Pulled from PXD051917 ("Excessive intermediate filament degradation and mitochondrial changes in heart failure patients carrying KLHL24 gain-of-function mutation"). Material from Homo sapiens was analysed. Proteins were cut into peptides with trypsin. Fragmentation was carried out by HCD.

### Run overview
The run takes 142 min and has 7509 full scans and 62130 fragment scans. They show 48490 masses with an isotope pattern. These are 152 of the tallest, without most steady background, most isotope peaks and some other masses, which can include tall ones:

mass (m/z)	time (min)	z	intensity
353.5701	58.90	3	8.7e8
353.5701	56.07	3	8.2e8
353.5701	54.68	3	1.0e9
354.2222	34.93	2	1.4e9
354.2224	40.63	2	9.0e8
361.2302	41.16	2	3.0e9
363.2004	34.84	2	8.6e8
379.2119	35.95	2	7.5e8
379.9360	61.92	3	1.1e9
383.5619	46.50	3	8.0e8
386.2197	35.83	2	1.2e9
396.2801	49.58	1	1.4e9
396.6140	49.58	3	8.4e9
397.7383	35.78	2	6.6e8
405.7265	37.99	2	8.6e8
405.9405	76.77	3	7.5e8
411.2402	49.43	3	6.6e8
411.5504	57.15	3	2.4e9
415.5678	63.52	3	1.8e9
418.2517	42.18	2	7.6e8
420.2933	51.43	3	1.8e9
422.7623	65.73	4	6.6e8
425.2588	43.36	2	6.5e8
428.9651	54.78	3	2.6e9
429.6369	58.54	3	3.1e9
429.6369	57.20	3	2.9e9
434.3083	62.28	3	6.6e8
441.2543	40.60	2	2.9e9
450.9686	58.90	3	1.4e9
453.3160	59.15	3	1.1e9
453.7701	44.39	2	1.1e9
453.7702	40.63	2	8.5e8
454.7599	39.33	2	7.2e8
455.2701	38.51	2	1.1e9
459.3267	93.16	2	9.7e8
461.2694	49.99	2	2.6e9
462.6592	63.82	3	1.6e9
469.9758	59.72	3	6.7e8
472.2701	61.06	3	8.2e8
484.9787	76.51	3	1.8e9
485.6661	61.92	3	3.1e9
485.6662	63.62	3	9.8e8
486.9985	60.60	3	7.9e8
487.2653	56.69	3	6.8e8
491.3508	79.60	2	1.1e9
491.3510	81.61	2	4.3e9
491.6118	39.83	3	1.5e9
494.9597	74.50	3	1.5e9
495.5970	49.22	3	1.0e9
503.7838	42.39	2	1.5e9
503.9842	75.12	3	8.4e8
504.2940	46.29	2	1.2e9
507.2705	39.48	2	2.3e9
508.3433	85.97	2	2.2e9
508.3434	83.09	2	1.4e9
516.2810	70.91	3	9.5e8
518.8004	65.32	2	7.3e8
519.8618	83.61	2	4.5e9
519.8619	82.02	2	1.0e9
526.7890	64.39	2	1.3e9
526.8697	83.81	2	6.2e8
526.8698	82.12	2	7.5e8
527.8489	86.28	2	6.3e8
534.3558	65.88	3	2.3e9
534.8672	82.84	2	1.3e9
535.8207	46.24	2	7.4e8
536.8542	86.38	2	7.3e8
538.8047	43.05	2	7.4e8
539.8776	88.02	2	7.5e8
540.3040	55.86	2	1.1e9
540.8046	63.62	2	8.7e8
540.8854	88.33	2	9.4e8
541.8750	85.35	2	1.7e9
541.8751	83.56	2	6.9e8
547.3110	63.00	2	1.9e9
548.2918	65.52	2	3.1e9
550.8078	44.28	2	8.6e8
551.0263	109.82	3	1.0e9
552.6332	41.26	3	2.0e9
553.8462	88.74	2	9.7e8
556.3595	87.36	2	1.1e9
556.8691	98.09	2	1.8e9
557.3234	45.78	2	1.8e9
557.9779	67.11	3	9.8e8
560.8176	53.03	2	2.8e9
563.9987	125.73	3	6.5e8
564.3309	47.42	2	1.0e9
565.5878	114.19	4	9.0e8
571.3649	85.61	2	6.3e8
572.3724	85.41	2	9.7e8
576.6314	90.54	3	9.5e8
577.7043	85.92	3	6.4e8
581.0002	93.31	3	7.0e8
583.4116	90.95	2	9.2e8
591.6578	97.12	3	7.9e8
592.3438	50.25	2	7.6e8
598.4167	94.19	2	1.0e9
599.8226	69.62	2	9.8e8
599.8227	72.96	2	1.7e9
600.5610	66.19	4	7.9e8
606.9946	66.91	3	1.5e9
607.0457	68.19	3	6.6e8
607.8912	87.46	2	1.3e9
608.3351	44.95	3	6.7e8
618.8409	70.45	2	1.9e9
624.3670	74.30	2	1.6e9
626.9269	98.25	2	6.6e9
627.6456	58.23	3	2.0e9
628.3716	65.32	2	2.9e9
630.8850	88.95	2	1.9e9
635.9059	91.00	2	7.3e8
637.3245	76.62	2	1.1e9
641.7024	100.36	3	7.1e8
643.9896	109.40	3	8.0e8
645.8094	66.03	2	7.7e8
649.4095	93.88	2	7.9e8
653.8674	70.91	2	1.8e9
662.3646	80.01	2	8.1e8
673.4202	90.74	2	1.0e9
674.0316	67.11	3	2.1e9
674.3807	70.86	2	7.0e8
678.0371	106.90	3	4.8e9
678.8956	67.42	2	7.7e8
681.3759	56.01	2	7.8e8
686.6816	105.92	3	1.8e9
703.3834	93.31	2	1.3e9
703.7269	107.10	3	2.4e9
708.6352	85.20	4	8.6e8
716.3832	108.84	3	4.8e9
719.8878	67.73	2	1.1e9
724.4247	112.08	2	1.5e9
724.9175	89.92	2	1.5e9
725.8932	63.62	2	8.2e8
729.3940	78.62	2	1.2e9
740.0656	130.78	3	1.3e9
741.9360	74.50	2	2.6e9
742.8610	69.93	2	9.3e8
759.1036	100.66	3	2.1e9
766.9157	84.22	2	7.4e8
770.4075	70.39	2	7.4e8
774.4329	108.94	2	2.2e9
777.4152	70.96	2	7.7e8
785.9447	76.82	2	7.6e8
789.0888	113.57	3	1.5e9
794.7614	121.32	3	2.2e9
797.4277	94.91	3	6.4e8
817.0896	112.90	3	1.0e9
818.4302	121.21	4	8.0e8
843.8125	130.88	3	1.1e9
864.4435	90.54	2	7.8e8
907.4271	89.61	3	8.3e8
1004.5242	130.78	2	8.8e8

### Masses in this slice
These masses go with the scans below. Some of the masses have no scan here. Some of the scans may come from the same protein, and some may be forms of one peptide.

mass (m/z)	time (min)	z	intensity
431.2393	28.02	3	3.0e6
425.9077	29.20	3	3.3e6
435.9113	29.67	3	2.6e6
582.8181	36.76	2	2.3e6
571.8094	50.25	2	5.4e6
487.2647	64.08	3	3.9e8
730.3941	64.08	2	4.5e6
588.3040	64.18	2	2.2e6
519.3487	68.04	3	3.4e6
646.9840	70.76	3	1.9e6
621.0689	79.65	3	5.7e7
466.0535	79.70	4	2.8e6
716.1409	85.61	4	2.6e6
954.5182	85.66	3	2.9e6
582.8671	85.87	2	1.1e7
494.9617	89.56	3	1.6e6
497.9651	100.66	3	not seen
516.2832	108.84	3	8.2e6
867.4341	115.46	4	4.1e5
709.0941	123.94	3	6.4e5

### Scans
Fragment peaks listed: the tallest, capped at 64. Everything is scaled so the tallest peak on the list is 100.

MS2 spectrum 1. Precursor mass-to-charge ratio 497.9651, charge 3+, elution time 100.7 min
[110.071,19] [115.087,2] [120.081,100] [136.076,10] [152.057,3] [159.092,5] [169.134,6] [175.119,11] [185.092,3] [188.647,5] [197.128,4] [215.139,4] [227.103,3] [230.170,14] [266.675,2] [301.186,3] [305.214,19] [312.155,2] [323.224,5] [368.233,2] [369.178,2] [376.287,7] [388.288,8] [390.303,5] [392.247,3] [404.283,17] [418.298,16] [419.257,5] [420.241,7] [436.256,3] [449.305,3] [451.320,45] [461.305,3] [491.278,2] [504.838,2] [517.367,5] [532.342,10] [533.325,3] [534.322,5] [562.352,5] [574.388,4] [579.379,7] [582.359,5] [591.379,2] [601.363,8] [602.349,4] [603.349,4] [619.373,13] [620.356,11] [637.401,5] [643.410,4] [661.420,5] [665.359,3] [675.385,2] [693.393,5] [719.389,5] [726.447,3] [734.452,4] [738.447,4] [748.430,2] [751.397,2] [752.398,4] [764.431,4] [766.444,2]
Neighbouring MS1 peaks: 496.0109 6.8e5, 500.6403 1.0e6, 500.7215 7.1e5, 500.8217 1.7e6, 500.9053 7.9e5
Ions assigned:
mz,ion
451.320,y1
579.379,y2
726.447,y3
404.283,b1
532.342,b2
619.373,b3
766.444,b4
562.352,y2-NH3
601.363,b3-H2O
602.349,b3-NH3
748.430,b4-H2O
376.287,a1
591.379,a3
738.447,a4
120.081,imm F
305.214,intact tag
Putative peptide: [TMTpro]-VQSFFQK[TMTpro] [90%]
Source protein: Phosphatidylinositol 4-phosphate 3-kinase C2 domain-containing subunit alpha (PIK3C2A, O00443)

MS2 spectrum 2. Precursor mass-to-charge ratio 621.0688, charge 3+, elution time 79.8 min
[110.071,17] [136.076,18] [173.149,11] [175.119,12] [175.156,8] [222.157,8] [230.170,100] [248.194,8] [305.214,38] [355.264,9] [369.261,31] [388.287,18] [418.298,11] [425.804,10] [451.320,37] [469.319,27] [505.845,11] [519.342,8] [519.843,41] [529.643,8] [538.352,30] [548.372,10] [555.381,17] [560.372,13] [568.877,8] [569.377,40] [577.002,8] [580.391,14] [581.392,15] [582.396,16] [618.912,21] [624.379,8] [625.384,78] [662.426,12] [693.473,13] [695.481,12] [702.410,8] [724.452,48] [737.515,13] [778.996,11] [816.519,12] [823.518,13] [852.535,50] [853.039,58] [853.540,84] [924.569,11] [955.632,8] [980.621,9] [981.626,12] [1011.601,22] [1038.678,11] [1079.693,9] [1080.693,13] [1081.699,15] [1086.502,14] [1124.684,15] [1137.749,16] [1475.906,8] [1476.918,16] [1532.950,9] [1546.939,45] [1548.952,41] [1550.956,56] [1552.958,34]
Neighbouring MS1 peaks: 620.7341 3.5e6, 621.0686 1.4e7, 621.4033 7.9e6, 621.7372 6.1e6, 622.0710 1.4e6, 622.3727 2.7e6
Ions assigned:
mz,ion
451.320,y1
538.352,y2
625.384,y3
724.452,y4
823.518,y5
924.569,y6
1011.601,y7
1124.684,y8
737.515,b1
369.261,b1²⁺
425.804,b2²⁺
469.319,b3²⁺
1038.678,b4
519.843,b4²⁺
1137.749,b5
569.377,b5²⁺
618.912,b6²⁺
662.426,b7²⁺
560.372,b5-H2O²⁺
305.214,intact tag
Putative peptide: [TMTpro]-K[TMTpro]ISTVVSSK[TMTpro] [99%]
Source protein: Signal recognition particle 14 kDa protein (SRP14, P37108)

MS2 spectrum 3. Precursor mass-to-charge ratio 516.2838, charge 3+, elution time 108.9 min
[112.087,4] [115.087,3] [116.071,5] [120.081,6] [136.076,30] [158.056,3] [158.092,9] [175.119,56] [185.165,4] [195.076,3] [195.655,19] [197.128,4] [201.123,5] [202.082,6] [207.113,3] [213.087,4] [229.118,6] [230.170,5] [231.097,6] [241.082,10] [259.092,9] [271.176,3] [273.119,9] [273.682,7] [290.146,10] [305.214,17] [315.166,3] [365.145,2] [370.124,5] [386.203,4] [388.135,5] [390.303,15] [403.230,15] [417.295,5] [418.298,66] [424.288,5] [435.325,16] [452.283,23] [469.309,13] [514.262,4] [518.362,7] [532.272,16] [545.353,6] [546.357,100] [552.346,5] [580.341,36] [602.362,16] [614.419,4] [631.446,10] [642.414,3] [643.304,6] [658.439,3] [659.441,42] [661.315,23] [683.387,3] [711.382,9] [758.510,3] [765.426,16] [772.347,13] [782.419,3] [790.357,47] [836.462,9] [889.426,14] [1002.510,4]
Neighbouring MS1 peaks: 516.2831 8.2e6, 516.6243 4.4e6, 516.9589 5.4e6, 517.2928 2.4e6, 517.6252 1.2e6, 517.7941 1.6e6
Ions assigned:
mz,ion
175.119,y1
602.362,y5
765.426,y6
836.462,y7
452.283,b1
580.341,b2
711.382,b3
782.419,b4
158.092,y1-NH3
271.176,y2-NH3
424.288,a1
552.346,a2
683.387,a3
315.166,int. SNL
365.145,int. YSN
112.087,imm R-NH3
120.081,imm F
136.076,imm Y
305.214,intact tag
Putative peptide: [TMTpro]-FQMAYSNLLR [99%]
Source protein: Signal recognition particle 14 kDa protein (SRP14, P37108)
Probably co-isolated: [TMTpro]-IQLVEEELDR, charge 3, m/z 516.62; its peaks: y2 290.146, y3 403.230, y4 532.272, b2 546.357, b3 659.441, y5 661.315, b4 758.510, y6 790.357, y7 889.426, y8 1002.510

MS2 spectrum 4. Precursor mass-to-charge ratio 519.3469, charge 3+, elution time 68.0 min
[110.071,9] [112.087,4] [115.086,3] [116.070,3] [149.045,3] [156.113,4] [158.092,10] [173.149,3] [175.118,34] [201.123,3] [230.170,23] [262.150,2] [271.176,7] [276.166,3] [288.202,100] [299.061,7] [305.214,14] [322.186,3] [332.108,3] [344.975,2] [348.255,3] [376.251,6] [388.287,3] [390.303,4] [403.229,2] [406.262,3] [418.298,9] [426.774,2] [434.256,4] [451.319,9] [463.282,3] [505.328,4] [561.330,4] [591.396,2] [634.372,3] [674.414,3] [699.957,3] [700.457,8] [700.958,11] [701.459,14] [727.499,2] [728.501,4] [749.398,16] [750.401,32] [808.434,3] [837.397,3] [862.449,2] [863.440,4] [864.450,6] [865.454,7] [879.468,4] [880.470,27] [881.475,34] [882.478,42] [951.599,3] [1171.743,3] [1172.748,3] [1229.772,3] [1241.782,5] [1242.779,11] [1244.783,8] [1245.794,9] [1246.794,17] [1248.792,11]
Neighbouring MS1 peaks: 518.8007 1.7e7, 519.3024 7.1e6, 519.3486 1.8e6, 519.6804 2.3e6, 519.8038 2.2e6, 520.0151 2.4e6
Ions assigned: none
Putative peptide: unassigned

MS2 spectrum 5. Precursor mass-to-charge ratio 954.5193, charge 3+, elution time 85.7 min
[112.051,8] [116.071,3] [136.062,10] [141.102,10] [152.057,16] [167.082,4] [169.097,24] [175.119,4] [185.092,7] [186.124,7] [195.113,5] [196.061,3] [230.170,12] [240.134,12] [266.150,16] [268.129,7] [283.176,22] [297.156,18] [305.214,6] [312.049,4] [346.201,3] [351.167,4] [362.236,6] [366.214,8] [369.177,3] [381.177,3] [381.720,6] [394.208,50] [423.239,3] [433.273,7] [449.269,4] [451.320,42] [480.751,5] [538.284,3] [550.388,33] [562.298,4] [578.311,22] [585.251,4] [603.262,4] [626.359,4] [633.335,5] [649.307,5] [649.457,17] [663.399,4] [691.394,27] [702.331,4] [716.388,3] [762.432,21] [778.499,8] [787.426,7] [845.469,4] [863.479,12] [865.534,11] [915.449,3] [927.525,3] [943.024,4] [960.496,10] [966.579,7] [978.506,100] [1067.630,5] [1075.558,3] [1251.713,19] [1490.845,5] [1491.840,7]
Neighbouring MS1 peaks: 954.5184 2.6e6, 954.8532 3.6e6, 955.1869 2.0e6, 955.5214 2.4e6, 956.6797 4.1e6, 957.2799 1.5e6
Ions assigned:
mz,ion
451.320,y1
550.388,y2
649.457,y3
778.499,y4
865.534,y5
433.273,y5²⁺
966.579,y6
1067.630,y7
1251.713,y9
626.359,y9²⁺
1490.845,y12
845.469,y14²⁺
362.236,b1
449.269,b2
578.311,b3
691.394,b4
762.432,b5
863.479,b6
978.506,b7
1075.558,b8
960.496,b7-H2O
663.399,a4
141.102,int. PA-CO
167.082,int. PS-H2O
169.097,int. PA
185.092,int. PS
195.113,int. PP
240.134,int. PAA
266.150,int. PPA
297.156,int. PAQ
381.177,int. DPPA
394.208,int. PPAQ
562.298,int. PPAQPA
603.262,int. PSTTSE
305.214,intact tag
1491.840,y12 iso1
Putative peptide: [TMTpro]-GSELATDPPAQPAAPSTTSEVVK[TMTpro] [99%]
Source protein: Membrane-associated phosphatidylinositol transfer protein 1 (PITPNM1, O00562)

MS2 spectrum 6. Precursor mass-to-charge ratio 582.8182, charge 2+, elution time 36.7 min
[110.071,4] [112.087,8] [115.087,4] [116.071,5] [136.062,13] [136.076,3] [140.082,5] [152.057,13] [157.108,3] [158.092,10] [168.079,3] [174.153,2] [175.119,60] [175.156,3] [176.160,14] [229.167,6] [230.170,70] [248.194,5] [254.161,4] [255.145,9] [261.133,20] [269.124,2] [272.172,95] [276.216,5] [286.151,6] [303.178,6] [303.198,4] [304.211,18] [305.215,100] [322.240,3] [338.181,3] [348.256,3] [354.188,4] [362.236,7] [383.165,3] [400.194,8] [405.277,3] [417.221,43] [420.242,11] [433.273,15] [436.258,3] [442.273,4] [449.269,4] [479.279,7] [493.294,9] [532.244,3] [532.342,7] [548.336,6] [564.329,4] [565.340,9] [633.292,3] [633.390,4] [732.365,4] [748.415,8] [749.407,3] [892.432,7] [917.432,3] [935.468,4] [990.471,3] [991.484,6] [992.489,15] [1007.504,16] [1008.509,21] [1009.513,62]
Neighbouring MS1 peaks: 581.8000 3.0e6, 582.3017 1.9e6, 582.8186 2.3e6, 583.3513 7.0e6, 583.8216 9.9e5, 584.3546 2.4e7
Ions assigned:
mz,ion
175.119,y1
303.178,y2
417.221,y3
532.244,y4
633.292,y5
732.365,y6
433.273,b1
532.342,b2
633.390,b3
748.415,b4
157.108,y1-H2O
158.092,y1-NH3
286.151,y2-NH3
400.194,y3-NH3
405.277,a1
112.087,imm R-NH3
305.215,intact tag
Putative peptide: [TMTpro]-QVTDNQR [99%]
Source protein: Phosphatidylinositol 4-phosphate 3-kinase C2 domain-containing subunit alpha (PIK3C2A, O00443)

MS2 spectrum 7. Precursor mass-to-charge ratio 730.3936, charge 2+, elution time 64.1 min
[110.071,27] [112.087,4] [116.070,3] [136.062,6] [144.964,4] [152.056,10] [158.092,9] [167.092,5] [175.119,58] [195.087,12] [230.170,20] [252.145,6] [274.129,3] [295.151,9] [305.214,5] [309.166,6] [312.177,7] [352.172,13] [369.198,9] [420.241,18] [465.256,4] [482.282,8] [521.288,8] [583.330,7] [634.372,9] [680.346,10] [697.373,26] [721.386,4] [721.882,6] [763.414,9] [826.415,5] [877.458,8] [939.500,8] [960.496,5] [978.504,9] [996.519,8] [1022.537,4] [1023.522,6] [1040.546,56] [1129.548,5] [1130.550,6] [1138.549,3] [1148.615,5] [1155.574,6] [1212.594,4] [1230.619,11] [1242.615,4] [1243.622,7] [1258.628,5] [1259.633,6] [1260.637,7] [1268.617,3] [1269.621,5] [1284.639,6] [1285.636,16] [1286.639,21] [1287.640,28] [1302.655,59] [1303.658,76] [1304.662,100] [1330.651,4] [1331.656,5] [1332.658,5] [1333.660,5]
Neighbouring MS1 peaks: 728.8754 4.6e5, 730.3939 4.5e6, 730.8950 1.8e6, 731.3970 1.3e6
Ions assigned:
mz,ion
175.119,y1
312.177,y2
369.198,y3
482.282,y4
583.330,y5
697.373,y6
826.415,y7
939.500,y8
1040.546,y9
420.241,b1
521.288,b2
634.372,b3
763.414,b4
877.458,b5
978.504,b6
1148.615,b8
158.092,y1-NH3
295.151,y2-NH3
352.172,y3-NH3
465.256,y4-NH3
680.346,y6-NH3
1022.537,y9-H2O
1023.522,y9-NH3
960.496,b6-H2O
721.386,precursor-H2O²⁺
721.882,precursor-NH3²⁺
167.092,int. GH-CO
195.087,int. GH
110.071,imm H
112.087,imm R-NH3
305.214,intact tag
Putative peptide: [TMTpro]-DTLENTIGHR [99%]
Source protein: Enoyl-CoA delta isomerase 1, mitochondrial (ECI1, P42126)

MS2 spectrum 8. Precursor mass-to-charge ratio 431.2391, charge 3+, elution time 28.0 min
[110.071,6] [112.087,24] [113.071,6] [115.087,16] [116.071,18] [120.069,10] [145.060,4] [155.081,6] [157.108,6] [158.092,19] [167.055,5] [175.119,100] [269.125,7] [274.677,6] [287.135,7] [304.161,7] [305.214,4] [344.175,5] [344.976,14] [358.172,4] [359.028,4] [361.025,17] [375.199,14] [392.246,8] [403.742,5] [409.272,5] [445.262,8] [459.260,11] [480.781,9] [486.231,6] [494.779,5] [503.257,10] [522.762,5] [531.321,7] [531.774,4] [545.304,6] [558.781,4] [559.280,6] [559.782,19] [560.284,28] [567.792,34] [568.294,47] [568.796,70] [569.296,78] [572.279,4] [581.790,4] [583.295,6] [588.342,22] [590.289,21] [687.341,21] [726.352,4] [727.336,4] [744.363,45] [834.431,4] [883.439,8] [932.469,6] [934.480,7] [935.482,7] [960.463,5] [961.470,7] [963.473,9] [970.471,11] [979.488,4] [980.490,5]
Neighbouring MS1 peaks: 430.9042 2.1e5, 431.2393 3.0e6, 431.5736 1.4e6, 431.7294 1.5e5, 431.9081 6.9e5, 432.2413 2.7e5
Ions assigned:
mz,ion
175.119,y1
304.161,y2
375.199,y3
503.257,y4
590.289,y5
687.341,y6
344.175,y6²⁺
744.363,y7
392.246,b1
274.677,b2²⁺
459.260,b6²⁺
494.779,b7²⁺
157.108,y1-H2O
158.092,y1-NH3
287.135,y2-NH3
358.172,y3-NH3
486.231,y4-NH3
572.279,y5-H2O
726.352,y7-H2O
727.336,y7-NH3
883.439,y8-NH3
531.321,b2-NH3
588.342,b3-NH3
112.087,imm R-NH3
305.214,intact tag
Putative peptide: [TMTpro]-SRGPSQAER [99%]
Source protein: Membrane-associated phosphatidylinositol transfer protein 1 (PITPNM1, O00562)

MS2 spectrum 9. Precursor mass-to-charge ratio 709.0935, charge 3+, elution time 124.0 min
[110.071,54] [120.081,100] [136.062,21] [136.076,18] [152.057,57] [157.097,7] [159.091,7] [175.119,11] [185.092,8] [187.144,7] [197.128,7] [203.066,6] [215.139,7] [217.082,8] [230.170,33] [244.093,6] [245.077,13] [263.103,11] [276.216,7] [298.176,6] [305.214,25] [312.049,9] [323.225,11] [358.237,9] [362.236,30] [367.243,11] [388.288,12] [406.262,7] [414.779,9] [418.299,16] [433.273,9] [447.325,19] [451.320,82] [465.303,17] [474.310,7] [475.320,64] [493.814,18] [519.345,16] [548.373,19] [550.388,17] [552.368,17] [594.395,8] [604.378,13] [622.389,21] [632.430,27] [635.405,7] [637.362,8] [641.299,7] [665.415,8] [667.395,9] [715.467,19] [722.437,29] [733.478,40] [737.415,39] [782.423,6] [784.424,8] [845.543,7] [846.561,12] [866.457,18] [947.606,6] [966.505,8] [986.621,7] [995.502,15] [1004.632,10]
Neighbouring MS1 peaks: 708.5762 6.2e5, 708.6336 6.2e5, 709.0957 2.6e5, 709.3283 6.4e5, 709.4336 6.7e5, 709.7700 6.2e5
Ions assigned:
mz,ion
451.320,y1
548.373,y2
635.405,y3
845.543,y5
418.299,b1
604.378,b2
110.071,imm H
159.091,imm W
305.214,intact tag
Putative peptide: [TMTpro]-LWPTLHLDPLSPK[TMTpro] [98%]
Source protein: Nephrocystin-3 (NPHP3, Q7Z494)

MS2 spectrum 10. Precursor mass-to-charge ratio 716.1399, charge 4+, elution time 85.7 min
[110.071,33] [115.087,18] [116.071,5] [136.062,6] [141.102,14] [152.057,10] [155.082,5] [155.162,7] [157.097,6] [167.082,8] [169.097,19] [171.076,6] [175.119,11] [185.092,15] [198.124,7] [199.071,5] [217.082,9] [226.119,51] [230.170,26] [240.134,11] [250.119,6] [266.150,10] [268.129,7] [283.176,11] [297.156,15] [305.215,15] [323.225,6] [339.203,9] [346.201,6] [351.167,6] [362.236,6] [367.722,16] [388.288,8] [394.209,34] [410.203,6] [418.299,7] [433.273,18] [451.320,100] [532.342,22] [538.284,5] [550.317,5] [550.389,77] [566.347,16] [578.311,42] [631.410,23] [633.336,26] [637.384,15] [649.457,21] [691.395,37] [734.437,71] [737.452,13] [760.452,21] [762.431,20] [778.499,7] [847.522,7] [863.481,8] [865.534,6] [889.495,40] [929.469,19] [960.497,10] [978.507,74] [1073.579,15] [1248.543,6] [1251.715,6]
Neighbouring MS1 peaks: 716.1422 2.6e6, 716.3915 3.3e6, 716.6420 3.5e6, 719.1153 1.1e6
The same neutral mass as scan 5, in a different charge state and at about the same time. Shared peaks include that scan's b7, y1, y2, y3, y4, y5, y5²⁺ and y9.
Ions assigned:
mz,ion
451.320,y1
550.389,y2
649.457,y3
778.499,y4
865.534,y5
433.273,y5²⁺
1251.715,y9
362.236,b1
578.311,b3
691.395,b4
762.431,b5
863.481,b6
978.507,b7
847.522,y5-H2O
960.497,b7-H2O
550.317,a3
240.134,int. PAA
266.150,int. PPA
297.156,int. PAQ
394.209,int. PPAQ
305.215,intact tag
Putative peptide: [TMTpro]-GSELATDPPAQPAAPSTTSEVVK[TMTpro] [99%]
Source protein: Membrane-associated phosphatidylinositol transfer protein 1 (PITPNM1, O00562)
Probably co-isolated: [TMTpro]-QVVEEPSPQLPADK[TMTpro], charge 3, m/z 715.74; its peaks: b2 532.342, y2 566.347, b3 631.410, y3 637.384, y4 734.437, b4 760.452, b5 889.495, b7 1073.579

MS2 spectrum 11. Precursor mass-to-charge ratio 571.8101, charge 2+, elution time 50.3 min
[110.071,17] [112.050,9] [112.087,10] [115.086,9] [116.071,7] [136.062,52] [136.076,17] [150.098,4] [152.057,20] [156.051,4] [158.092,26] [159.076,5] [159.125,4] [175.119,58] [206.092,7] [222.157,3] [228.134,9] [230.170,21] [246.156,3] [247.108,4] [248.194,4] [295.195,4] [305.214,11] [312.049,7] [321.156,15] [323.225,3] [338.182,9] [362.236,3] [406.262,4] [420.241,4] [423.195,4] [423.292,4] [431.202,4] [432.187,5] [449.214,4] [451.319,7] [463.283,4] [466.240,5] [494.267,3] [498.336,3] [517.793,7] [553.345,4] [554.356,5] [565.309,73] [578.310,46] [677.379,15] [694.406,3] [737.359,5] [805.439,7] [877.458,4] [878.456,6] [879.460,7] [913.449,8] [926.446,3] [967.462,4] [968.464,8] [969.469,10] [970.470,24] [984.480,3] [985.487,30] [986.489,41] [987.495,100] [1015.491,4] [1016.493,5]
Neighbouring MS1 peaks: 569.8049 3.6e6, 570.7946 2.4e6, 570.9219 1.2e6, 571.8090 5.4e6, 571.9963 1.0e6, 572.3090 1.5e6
Ions assigned:
mz,ion
175.119,y1
338.182,y2
466.240,y3
565.309,y4
737.359,y6
406.262,b1
463.283,b2
578.310,b3
677.379,b4
805.439,b5
158.092,y1-NH3
321.156,y2-NH3
449.214,y3-NH3
112.087,imm R-NH3
136.076,imm Y
305.214,intact tag
Putative peptide: [TMTpro]-TGDVQYR [99%]
Source protein: FRAS1-related extracellular matrix protein 2 (FREM2, Q5SZK8)

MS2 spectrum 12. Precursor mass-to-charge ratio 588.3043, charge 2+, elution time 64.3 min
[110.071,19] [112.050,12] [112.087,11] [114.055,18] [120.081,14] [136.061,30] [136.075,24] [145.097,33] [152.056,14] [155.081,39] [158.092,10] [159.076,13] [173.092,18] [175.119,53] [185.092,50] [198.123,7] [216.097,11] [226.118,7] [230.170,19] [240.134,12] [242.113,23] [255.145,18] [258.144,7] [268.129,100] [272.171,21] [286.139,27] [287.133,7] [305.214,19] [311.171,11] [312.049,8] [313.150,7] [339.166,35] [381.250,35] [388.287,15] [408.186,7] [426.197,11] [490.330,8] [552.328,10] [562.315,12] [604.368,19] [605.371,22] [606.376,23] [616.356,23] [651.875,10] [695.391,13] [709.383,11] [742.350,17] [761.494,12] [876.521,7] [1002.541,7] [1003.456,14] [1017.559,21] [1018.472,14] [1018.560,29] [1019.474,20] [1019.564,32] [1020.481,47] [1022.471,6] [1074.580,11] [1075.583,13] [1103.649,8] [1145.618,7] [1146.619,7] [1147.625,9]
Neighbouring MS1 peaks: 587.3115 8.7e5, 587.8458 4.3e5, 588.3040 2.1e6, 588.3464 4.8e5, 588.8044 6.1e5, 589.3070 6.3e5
Ions assigned:
mz,ion
175.119,y1
742.350,y6
562.315,b3
709.383,b4
158.092,y1-NH3
287.133,y2-NH3
112.087,imm R-NH3
120.081,imm F
136.075,imm Y
305.214,intact tag
Putative peptide: [TMTpro]-EGAFYER [90%]
Source protein: FRAS1-related extracellular matrix protein 2 (FREM2, Q5SZK8)

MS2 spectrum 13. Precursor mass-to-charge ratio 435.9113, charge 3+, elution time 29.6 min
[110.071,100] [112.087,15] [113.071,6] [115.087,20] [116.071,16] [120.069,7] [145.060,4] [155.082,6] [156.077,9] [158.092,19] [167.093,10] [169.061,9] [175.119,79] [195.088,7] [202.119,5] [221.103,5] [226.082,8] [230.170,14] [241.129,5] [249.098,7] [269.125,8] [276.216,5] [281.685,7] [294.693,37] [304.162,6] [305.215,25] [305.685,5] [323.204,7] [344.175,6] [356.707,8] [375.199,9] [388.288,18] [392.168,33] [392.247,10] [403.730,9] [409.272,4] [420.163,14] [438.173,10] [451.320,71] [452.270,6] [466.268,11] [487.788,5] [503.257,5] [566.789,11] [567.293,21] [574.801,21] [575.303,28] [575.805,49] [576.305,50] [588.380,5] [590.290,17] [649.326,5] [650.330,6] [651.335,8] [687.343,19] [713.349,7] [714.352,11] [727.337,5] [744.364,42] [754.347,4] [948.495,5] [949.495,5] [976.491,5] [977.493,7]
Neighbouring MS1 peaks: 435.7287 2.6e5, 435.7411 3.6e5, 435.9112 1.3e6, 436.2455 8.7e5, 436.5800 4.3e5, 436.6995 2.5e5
Compared with scan 8, the neutral mass is about 14.02 Da heavier. The peaks in common include scan 8's y1, y2, y3, y4, y5, y6, y6²⁺ and y7. Moved by the same mass, divided by the ion's charge: scan 8's b2²⁺ to 281.685, b6²⁺ to 466.268.
Ions assigned:
mz,ion
175.119,y1
304.162,y2
375.199,y3
503.257,y4
590.290,y5
687.343,y6
344.175,y6²⁺
744.364,y7
392.247,b1
281.685,b2²⁺
466.268,b6²⁺
158.092,y1-NH3
727.337,y7-NH3
112.087,imm R-NH3
305.215,intact tag
Putative peptide: [TMTpro]-SR[Methyl]GPSQAER [90%]
Source protein: Membrane-associated phosphatidylinositol transfer protein 1 (PITPNM1, O00562)

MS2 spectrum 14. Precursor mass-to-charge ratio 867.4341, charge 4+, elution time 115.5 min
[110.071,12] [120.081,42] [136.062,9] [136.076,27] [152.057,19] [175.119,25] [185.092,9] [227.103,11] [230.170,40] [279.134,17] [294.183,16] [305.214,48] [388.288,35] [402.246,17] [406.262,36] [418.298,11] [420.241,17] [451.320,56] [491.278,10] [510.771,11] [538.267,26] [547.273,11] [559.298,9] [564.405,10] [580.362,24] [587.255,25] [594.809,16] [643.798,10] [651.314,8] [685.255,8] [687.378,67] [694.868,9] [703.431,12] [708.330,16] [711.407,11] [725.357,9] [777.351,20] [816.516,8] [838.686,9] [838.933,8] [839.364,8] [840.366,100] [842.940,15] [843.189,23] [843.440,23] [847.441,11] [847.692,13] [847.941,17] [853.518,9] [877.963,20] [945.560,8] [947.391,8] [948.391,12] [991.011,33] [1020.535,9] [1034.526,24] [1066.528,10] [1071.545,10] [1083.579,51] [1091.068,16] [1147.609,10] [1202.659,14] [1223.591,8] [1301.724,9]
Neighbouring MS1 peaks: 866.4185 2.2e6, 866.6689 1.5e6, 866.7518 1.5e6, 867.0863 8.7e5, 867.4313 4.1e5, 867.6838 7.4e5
Ions assigned:
mz,ion
175.119,y1
402.246,y4
687.378,y7
1083.579,y11
877.963,y17²⁺
991.011,y19²⁺
1034.526,y20²⁺
1091.068,y21²⁺
1147.609,y22²⁺
587.255,b7²⁺
643.798,b8²⁺
294.183,b3-H3PO4²⁺
538.267,b7-H3PO4²⁺
594.809,b8-H3PO4²⁺
694.868,b10-H3PO4²⁺
842.940,precursor-H3PO4⁴⁺
120.081,imm F
305.214,intact tag
843.189,precursor-H3PO4⁴⁺ iso1
843.440,precursor-H3PO4⁴⁺ iso2
Putative peptide: [TMTpro]-RGS[Phospho]MNNELLSPEFGPVRDPLADGVEGLGR [85%]; else none of these [15%]
Source protein: Membrane-associated phosphatidylinositol transfer protein 1 (PITPNM1, O00562)

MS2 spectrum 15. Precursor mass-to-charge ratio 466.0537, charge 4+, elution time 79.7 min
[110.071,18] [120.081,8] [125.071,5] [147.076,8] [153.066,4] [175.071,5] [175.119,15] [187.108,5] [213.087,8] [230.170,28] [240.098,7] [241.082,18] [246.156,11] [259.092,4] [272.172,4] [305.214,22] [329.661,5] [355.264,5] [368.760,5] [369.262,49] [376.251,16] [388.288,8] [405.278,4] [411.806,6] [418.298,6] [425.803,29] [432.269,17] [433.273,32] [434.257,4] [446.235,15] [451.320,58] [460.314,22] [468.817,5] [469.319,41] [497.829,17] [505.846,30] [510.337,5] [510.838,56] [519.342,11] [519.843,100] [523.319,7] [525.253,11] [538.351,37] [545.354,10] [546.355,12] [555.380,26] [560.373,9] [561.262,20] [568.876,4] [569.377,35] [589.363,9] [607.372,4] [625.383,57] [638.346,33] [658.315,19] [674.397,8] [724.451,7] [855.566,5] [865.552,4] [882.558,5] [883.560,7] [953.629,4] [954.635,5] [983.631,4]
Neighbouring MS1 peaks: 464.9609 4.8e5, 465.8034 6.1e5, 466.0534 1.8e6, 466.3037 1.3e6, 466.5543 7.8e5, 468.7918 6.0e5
Same neutral mass as scan 2, in a different charge state and at about the same time. Shared peaks include that scan's b2²⁺, b3²⁺, b4²⁺, b5²⁺, y1, y2, y3 and y4.
Ions assigned:
mz,ion
451.320,y1
538.351,y2
625.383,y3
724.451,y4
369.262,b1²⁺
425.803,b2²⁺
469.319,b3²⁺
519.843,b4²⁺
569.377,b5²⁺
607.372,y3-H2O
460.314,b3-H2O²⁺
510.838,b4-H2O²⁺
560.373,b5-H2O²⁺
147.076,int. SS-CO
175.071,int. SS
187.108,int. VS
305.214,intact tag
Putative peptide: [TMTpro]-K[TMTpro]ISTVVSSK[TMTpro] [99%]
Source protein: Signal recognition particle 14 kDa protein (SRP14, P37108)

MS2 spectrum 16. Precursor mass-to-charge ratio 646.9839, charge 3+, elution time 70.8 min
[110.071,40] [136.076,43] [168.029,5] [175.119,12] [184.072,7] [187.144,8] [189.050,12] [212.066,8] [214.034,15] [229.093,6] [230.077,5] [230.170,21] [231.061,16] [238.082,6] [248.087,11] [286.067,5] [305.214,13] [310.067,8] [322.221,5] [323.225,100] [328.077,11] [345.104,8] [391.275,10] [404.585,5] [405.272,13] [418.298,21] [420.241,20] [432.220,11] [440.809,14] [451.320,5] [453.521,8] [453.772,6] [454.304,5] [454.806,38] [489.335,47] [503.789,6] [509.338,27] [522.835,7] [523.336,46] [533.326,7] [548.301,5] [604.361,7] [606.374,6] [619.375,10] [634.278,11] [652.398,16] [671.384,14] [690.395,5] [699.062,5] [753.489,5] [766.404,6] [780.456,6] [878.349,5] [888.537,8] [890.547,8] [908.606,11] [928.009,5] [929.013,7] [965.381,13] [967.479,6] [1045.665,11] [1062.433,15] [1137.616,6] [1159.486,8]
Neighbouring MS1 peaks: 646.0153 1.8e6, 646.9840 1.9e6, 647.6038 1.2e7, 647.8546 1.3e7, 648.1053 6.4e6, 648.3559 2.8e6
Ions assigned:
mz,ion
175.119,y1
432.220,y3
634.278,y5
878.349,y7
965.381,y8
1062.433,y9
1159.486,y10
418.298,b1
489.335,b2
652.398,b3
780.456,b4
136.076,imm Y
305.214,intact tag
Putative peptide: [TMTpro]-IAYQPPSEDSDQER [99%]
Source protein: FRAS1-related extracellular matrix protein 2 (FREM2, Q5SZK8)

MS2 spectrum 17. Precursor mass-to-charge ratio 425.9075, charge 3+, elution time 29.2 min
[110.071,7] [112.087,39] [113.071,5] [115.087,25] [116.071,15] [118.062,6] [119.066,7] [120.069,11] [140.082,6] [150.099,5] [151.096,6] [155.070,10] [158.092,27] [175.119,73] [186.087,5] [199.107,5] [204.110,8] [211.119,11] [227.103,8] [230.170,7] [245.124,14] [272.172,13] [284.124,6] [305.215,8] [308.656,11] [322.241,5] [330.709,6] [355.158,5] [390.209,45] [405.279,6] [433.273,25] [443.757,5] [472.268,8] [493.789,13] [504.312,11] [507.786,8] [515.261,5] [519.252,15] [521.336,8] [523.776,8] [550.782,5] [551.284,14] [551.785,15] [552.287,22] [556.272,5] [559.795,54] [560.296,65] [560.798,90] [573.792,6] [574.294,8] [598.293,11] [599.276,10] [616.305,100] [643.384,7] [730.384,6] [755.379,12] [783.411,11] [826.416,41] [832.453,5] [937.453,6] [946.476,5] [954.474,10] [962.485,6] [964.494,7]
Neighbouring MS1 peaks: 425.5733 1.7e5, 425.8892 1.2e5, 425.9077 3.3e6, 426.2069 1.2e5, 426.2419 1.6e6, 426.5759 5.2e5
Ions assigned:
mz,ion
175.119,y1
390.209,y4
519.252,y5
616.305,y6
308.656,y6²⁺
433.273,b1
504.312,b2
330.709,b3²⁺
443.757,b5²⁺
472.268,b6²⁺
507.786,b7²⁺
158.092,y1-NH3
245.124,y2-NH3
598.293,y6-H2O
599.276,y6-NH3
755.379,y7-NH3
826.416,y8-NH3
643.384,b3-NH3
405.279,a1
199.107,int. PE-CO
227.103,int. PE
284.124,int. PEG
112.087,imm R-NH3
305.215,intact tag
Putative peptide: [TMTpro]-QARPEGASR [99%]
Source protein: Immunoglobulin-like domain-containing receptor 2 (ILDR2, Q71H61)

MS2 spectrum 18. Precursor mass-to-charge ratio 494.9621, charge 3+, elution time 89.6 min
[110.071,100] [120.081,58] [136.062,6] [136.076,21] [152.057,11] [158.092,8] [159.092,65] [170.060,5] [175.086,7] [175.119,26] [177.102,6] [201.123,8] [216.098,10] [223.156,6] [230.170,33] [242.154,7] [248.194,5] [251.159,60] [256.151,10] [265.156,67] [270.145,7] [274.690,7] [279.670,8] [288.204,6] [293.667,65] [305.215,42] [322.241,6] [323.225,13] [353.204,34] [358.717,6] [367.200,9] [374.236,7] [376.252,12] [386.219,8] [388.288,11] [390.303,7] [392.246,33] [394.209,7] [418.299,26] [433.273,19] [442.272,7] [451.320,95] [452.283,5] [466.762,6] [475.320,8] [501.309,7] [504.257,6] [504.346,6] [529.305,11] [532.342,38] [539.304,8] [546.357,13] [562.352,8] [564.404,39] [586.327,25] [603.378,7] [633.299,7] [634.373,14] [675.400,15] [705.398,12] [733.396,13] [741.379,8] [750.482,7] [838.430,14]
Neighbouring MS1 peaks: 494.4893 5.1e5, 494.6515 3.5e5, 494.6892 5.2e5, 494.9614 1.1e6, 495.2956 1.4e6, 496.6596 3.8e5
Ions assigned:
mz,ion
451.320,y1
564.404,y2
750.482,y3
392.246,b1
529.305,b2
265.156,b2²⁺
586.327,b3
293.667,b3²⁺
733.396,b4
367.200,b4²⁺
256.151,b2-H2O²⁺
501.309,a2
705.398,a4
504.257,int. GFWL
110.071,imm H
120.081,imm F
159.092,imm W
305.215,intact tag
Putative peptide: [TMTpro]-SHGFWLK[TMTpro] [99%]
Source protein: Transmembrane protein 231 (TMEM231, Q9H6L2)

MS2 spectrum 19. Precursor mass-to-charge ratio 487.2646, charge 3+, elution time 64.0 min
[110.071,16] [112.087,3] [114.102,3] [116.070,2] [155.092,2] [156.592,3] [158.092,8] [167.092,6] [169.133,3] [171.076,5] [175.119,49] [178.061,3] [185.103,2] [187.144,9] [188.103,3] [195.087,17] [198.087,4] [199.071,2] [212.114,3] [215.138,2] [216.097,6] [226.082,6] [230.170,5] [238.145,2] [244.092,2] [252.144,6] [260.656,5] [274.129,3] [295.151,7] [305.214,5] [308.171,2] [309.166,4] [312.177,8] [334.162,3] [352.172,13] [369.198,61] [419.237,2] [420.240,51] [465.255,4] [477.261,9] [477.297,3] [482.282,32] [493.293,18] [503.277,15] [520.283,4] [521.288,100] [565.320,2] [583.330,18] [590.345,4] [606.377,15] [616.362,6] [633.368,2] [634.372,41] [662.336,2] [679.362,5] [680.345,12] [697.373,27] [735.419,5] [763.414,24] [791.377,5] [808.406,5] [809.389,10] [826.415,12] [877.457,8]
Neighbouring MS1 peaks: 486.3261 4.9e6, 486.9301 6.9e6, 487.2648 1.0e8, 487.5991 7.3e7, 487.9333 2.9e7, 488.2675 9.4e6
The same neutral mass as scan 7, at another charge and at about the same time. The peaks in common include scan 7's b5, y1, y2, y3, y4, y5, y6 and y7.
Ions assigned:
mz,ion
175.119,y1
312.177,y2
156.592,y2²⁺
369.198,y3
185.103,y3²⁺
482.282,y4
583.330,y5
697.373,y6
826.415,y7
420.240,b1
521.288,b2
634.372,b3
763.414,b4
877.457,b5
158.092,y1-NH3
295.151,y2-NH3
352.172,y3-NH3
465.255,y4-NH3
565.320,y5-H2O
679.362,y6-H2O
680.345,y6-NH3
808.406,y7-H2O
809.389,y7-NH3
503.277,b2-H2O
616.362,b3-H2O
493.293,a2
606.377,a3
735.419,a4
167.092,int. GH-CO
187.144,int. TL-CO
188.103,int. NT-CO
195.087,int. GH
198.087,int. NT-H2O
215.138,int. TL
216.097,int. NT
226.082,int. EN-H2O
244.092,int. EN
308.171,int. IGH
110.071,imm H
112.087,imm R-NH3
305.214,intact tag
Putative peptide: [TMTpro]-DTLENTIGHR [99%]
Source protein: Enoyl-CoA delta isomerase 1, mitochondrial (ECI1, P42126)

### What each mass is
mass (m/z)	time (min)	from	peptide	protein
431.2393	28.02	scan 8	[TMTpro]-SRGPSQAER	PITPNM1
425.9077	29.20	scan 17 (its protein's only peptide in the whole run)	[TMTpro]-QARPEGASR	ILDR2 (rests on one peptide)
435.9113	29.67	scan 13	[TMTpro]-SR[Methyl]GPSQAER	PITPNM1
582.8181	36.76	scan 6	[TMTpro]-QVTDNQR	PIK3C2A
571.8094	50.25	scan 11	[TMTpro]-TGDVQYR	FREM2
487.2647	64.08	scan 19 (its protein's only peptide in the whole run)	[TMTpro]-DTLENTIGHR	ECI1 (rests on one peptide)
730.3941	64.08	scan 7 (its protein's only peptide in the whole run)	[TMTpro]-DTLENTIGHR	ECI1 (rests on one peptide)
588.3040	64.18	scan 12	[TMTpro]-EGAFYER	FREM2
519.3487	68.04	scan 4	unassigned	-
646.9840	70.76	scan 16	[TMTpro]-IAYQPPSEDSDQER	FREM2
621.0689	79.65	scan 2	[TMTpro]-K[TMTpro]ISTVVSSK[TMTpro]	SRP14
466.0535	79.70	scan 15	[TMTpro]-K[TMTpro]ISTVVSSK[TMTpro]	SRP14
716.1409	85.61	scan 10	[TMTpro]-GSELATDPPAQPAAPSTTSEVVK[TMTpro]	PITPNM1
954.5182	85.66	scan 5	[TMTpro]-GSELATDPPAQPAAPSTTSEVVK[TMTpro]	PITPNM1
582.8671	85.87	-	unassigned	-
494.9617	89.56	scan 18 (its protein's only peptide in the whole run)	[TMTpro]-SHGFWLK[TMTpro]	TMEM231 (rests on one peptide)
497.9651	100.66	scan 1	[TMTpro]-VQSFFQK[TMTpro]	PIK3C2A
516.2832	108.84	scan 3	[TMTpro]-FQMAYSNLLR	SRP14
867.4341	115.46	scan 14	[TMTpro]-RGS[Phospho]MNNELLSPEFGPVRDPLADGVEGLGR	PITPNM1
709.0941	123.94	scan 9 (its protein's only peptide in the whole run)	[TMTpro]-LWPTLHLDPLSPK[TMTpro]	NPHP3 (rests on one peptide)

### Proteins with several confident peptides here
- Scans 1 and 6: 2 peptides of Phosphatidylinositol 4-phosphate 3-kinase C2 domain-containing subunit alpha (PIK3C2A, O00443). These scans cover residues 47-53 and 1082-1088 of its 1686 residues.
- Scans 2, 3 and 15: 2 peptides of Signal recognition particle 14 kDa protein (SRP14, P37108). These scans cover residues 66-74 and 79-88 of its 136 residues.
- Scans 5, 8, 10, 13 and 14: 3 peptides of Membrane-associated phosphatidylinositol transfer protein 1 (PITPNM1, O00562). These scans cover residues 591-619, 805-827 and 1210-1218 of its 1244 residues.
- Scans 11, 12 and 16: 3 peptides of FRAS1-related extracellular matrix protein 2 (FREM2, Q5SZK8). These scans cover residues 393-406, 632-638 and 2153-2159 of its 3169 residues.